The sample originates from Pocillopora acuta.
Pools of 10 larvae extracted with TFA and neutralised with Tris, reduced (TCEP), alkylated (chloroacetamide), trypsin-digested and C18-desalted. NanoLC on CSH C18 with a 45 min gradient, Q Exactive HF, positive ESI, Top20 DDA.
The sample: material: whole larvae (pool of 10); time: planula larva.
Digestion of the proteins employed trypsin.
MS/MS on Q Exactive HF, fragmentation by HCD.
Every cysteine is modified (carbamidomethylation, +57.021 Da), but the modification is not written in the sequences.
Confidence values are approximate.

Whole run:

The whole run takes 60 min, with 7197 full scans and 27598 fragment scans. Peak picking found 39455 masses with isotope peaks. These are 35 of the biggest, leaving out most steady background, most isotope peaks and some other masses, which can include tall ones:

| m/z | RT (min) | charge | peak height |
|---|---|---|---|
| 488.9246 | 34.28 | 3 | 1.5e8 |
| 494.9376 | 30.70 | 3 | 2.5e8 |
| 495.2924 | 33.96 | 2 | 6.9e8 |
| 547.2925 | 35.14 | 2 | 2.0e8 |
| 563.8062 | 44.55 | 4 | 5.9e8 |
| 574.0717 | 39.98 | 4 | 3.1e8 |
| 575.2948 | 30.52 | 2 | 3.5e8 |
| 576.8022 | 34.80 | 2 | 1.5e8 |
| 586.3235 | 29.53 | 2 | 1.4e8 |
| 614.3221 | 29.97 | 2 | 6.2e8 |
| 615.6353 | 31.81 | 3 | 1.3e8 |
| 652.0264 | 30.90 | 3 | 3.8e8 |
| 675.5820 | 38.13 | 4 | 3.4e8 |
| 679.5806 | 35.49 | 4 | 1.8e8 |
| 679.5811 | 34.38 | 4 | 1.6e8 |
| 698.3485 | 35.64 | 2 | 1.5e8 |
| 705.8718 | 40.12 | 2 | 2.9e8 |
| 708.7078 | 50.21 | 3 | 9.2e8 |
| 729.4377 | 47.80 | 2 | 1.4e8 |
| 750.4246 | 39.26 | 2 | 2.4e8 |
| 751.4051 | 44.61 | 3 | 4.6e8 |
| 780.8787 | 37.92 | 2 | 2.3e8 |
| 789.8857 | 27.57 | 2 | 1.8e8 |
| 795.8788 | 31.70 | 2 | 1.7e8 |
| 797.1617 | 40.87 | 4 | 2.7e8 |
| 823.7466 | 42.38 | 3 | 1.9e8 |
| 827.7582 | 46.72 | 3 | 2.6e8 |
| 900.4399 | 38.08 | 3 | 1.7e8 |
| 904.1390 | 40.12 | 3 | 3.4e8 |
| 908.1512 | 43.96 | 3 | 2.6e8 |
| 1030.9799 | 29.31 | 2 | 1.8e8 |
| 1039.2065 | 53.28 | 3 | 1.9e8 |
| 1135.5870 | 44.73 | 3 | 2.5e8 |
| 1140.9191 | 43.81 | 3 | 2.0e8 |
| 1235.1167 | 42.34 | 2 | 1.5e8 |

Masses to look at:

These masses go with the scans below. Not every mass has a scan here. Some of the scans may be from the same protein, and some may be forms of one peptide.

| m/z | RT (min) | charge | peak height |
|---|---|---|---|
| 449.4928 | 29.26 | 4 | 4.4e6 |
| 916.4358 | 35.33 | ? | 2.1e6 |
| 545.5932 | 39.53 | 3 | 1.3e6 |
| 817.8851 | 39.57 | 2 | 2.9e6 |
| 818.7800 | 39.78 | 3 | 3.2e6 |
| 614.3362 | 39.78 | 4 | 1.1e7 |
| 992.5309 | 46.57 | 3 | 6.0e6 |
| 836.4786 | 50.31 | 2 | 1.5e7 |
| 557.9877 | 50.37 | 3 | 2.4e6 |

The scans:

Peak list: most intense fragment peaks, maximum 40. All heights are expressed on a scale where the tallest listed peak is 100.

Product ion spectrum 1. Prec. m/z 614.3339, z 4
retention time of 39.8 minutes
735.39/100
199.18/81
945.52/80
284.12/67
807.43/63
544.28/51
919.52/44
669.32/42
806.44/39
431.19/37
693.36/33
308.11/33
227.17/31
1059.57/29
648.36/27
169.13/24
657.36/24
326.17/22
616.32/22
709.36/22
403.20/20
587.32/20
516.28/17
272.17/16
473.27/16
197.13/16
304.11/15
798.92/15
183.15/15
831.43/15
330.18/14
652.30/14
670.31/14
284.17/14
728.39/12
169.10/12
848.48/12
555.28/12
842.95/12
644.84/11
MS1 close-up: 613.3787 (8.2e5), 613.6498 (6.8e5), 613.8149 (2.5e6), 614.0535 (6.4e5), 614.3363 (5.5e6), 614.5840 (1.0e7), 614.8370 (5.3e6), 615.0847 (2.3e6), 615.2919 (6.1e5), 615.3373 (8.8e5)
Ion assignments: 169.10 (int. PA), 169.13 (int. PV-CO), 197.13 (int. PV), 199.18 (a2), 227.17 (b2), 284.12 (int. PAD), 284.17 (y2), 326.17 (int. PVE), 431.19 (int. PADF), 473.27 (y9++), 544.28 (int. PADFL), 555.28 (int. PVETQ), 644.84 (y12++), 648.36 (y6), 657.36 (b6), 669.32 (int. PVETQN), 709.36 (y13++), 735.39 (y7), 798.92 (y15-NH3++), 807.43 (y15++), 842.95 (y16++), 848.48 (y8), 945.52 (y9), 1059.57 (y10)
Possible identities:
* IIPADFLAPVETQNPISGGLHHK	firm, 99%

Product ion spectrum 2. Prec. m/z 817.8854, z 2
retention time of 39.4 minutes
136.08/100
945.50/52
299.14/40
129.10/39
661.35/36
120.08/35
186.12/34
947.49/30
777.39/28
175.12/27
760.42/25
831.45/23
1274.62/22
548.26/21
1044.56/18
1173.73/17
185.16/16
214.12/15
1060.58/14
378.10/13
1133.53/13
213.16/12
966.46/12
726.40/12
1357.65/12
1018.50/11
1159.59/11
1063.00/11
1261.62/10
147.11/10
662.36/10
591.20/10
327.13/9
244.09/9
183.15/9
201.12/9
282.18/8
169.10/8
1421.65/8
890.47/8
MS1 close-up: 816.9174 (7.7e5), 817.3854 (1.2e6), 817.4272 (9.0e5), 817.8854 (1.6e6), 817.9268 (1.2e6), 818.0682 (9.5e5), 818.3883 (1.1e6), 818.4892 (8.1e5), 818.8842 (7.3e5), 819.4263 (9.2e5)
Ion assignments: 175.12 (y1), 186.12 (a2), 214.12 (b2), 378.10 (int. M(ox)DD), 548.26 (y4), 591.20 (b5), 661.35 (y5), 760.42 (y6), 831.45 (y7), 945.50 (y8), 1044.56 (y9), 1159.59 (y10), 1274.62 (y11), 1357.65 (y12-CH4SO), 1421.65 (y12)
Possible identities:
* NVM(ox)DDVNAVLNQMR	firm, 99%

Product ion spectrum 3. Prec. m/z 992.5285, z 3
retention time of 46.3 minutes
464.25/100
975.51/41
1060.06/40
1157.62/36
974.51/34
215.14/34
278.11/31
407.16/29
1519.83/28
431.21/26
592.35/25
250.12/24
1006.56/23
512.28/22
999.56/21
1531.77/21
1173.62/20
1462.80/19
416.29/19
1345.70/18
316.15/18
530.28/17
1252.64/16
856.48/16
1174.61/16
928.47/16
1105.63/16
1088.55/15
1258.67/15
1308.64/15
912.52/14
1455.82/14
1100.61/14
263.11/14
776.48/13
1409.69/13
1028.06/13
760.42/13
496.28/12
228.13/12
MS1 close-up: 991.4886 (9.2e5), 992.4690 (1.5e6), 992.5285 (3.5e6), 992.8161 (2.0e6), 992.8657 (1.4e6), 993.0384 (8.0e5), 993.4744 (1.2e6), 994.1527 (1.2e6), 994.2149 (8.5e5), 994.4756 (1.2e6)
Ion assignments: 215.14 (b2), 228.13 (int. NI), 316.15 (int. TDV), 431.21 (b4), 464.25 (y4), 512.28 (b5-H2O), 530.28 (b5), 592.35 (y5), 760.42 (y14++), 776.48 (y7), 856.48 (b8), 1006.56 (y9), 1028.06 (y21-CH4SO++), 1060.06 (y21++), 1105.63 (y10), 1173.62 (y23++), 1455.82 (y14-CH4SO), 1462.80 (y13), 1519.83 (y14)
Possible identities:
* TITDVVNIGIGGSDLGPLM(ox)VTEALKPYGK selected as M+1	good, 90%

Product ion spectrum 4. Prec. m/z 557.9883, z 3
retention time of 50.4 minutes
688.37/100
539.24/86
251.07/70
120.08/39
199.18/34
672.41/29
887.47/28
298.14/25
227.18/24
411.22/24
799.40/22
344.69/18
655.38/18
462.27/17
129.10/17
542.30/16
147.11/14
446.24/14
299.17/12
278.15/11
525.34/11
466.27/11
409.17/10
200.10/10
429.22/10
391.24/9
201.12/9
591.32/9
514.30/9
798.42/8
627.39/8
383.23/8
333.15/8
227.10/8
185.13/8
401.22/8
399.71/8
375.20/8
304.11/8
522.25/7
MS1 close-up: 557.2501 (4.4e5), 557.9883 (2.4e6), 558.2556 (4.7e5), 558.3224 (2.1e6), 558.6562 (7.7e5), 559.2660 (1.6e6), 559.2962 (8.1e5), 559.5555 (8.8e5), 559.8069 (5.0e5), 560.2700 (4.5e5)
Ion assignments: 120.08 (immonium F), 129.10 (y1-H2O), 147.11 (y1), 185.13 (int. LA), 199.18 (a2), 200.10 (int. AQ), 227.10 (int. PE), 227.18 (b2), 278.15 (y2), 298.14 (int. PEA), 299.17 (int. LAN), 333.15 (int. ANF), 344.69 (y6++), 375.20 (int. NFL), 391.24 (y3), 399.71 (y7-H2O++), 411.22 (int. PEAL), 446.24 (int. LANF), 462.27 (y4), 525.34 (b5), 591.32 (y5), 655.38 (b6-NH3), 672.41 (b6), 688.37 (y6), 798.42 (y7-H2O), 799.40 (y7-NH3), 887.47 (y8)
Possible identities:
* ILLANFLAQPEALMK	firm, 99%

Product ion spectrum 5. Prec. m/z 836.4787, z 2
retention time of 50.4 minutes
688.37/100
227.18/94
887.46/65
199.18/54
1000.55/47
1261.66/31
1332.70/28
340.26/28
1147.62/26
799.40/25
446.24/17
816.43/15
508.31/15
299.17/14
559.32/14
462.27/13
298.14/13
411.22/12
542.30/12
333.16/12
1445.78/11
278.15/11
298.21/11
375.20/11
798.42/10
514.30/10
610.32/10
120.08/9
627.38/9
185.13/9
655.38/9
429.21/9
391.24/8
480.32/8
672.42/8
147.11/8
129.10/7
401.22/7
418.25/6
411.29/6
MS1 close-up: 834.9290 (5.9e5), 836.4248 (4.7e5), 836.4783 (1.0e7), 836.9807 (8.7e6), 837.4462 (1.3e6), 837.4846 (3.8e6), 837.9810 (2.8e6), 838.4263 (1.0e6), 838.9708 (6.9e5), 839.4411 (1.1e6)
Same neutral mass as scan 4, at another charge and at about the same time. The peaks in common include scan 4's b2, y1, y2, y3, y4, y6 and y8.
Ion assignments: 120.08 (immonium F), 129.10 (y1-H2O), 147.11 (y1), 185.13 (int. LA), 199.18 (a2), 227.18 (b2), 278.15 (y2), 298.14 (int. PEA), 298.21 (int. LLA), 299.17 (int. LAN), 333.16 (int. ANF), 340.26 (b3), 375.20 (int. NFL), 391.24 (y3), 411.22 (int. PEAL), 411.29 (b4), 446.24 (int. LANF), 462.27 (y4), 508.31 (b5-NH3), 655.38 (b6-NH3), 688.37 (y6), 798.42 (y7-H2O), 799.40 (y7-NH3), 816.43 (y7), 887.46 (y8), 1000.55 (y9), 1147.62 (y10), 1261.66 (y11), 1332.70 (y12), 1445.78 (y13)
Possible identities:
* ILLANFLAQPEALMK	firm, 99%

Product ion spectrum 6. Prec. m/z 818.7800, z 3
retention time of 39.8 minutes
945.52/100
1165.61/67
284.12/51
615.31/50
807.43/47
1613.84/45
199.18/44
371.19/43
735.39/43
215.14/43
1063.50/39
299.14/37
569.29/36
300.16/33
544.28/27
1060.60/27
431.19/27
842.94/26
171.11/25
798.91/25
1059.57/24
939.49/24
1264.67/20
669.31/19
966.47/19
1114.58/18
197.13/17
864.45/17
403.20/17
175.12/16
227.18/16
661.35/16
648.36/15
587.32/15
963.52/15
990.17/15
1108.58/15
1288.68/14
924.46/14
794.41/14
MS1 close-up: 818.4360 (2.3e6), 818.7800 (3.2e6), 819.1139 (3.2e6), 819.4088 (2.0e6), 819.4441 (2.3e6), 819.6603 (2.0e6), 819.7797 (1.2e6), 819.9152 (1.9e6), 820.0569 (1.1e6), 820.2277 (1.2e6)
The same neutral mass as scan 1, at another charge and at about the same time. Shared peaks include scan 1's b2, y6, y7, y9, y10, y15++ and y16++.
Ion assignments: 199.18 (a2), 227.18 (b2), 284.12 (int. PAD), 431.19 (int. PADF), 544.28 (int. PADFL), 615.31 (int. PADFLA), 648.36 (y6), 735.39 (y7), 798.91 (y15-NH3++), 807.43 (y15++), 842.94 (y16++), 945.52 (y9), 1059.57 (y10), 1114.58 (y21++), 1288.68 (y12), 1613.84 (y15)
Possible identities:
* IIPADFLAPVETQNPISGGLHHK	good, 90%

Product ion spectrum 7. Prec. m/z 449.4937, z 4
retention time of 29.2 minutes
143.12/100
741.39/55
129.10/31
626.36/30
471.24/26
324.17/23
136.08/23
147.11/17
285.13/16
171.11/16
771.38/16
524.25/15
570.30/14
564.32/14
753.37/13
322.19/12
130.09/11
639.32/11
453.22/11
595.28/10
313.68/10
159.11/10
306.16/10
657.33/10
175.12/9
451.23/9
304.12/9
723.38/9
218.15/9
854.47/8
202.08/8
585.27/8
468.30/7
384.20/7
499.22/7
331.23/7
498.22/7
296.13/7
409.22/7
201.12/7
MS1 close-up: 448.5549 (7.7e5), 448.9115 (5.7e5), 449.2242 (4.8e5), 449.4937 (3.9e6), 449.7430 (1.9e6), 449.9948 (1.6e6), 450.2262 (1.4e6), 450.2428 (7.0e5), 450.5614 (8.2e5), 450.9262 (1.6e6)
Ion assignments: 129.10 (y1-H2O), 130.09 (y1-NH3), 143.12 (a2), 147.11 (y1), 171.11 (b2), 201.12 (y2-NH3), 202.08 (int. SN), 218.15 (y2), 285.13 (int. HF), 296.13 (int. GTH), 306.16 (int. SVH-H2O), 313.68 (y6++), 322.19 (int. HLA), 324.17 (int. SVH), 331.23 (y3), 384.20 (int. VHF), 409.22 (int. GTHL), 468.30 (y4), 471.24 (int. SVHF), 626.36 (y6), 723.38 (y7-H2O), 741.39 (y7), 854.47 (y8)
Possible identities:
* GLSVHFVSNIDGTHLAK	firm, 99%

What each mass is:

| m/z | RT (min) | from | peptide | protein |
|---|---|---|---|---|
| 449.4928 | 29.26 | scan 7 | GLSVHFVSNIDGTHLAK | Glucose-6-phosphate isomerase (A0A3M6U946) |
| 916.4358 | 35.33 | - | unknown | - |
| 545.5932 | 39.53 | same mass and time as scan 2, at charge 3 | NVM(ox)DDVNAVLNQMR | Glucose-6-phosphate isomerase (A0A3M6U946) |
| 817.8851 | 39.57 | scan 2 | NVM(ox)DDVNAVLNQMR | Glucose-6-phosphate isomerase (A0A3M6U946) |
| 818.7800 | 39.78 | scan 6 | IIPADFLAPVETQNPISGGLHHK | Glucose-6-phosphate isomerase (A0A3M6U946) |
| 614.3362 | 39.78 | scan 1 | IIPADFLAPVETQNPISGGLHHK | Glucose-6-phosphate isomerase (A0A3M6U946) |
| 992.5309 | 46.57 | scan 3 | TITDVVNIGIGGSDLGPLM(ox)VTEALKPYGK selected as M+1 | Glucose-6-phosphate isomerase (A0A3M6U946) |
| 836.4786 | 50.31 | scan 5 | ILLANFLAQPEALMK | Glucose-6-phosphate isomerase (A0A3M6U946) |
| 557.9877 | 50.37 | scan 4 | ILLANFLAQPEALMK | Glucose-6-phosphate isomerase (A0A3M6U946) |

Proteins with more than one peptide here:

- Scans 1, 2, 3, 4, 5, 6 and 7: 5 peptides of Glucose-6-phosphate isomerase (pdam_00004838, A0A3M6U946, Pocillopora damicornis). These scans cover residues 128-141, 159-187, 189-205 and 401-438 of its 1434 residues.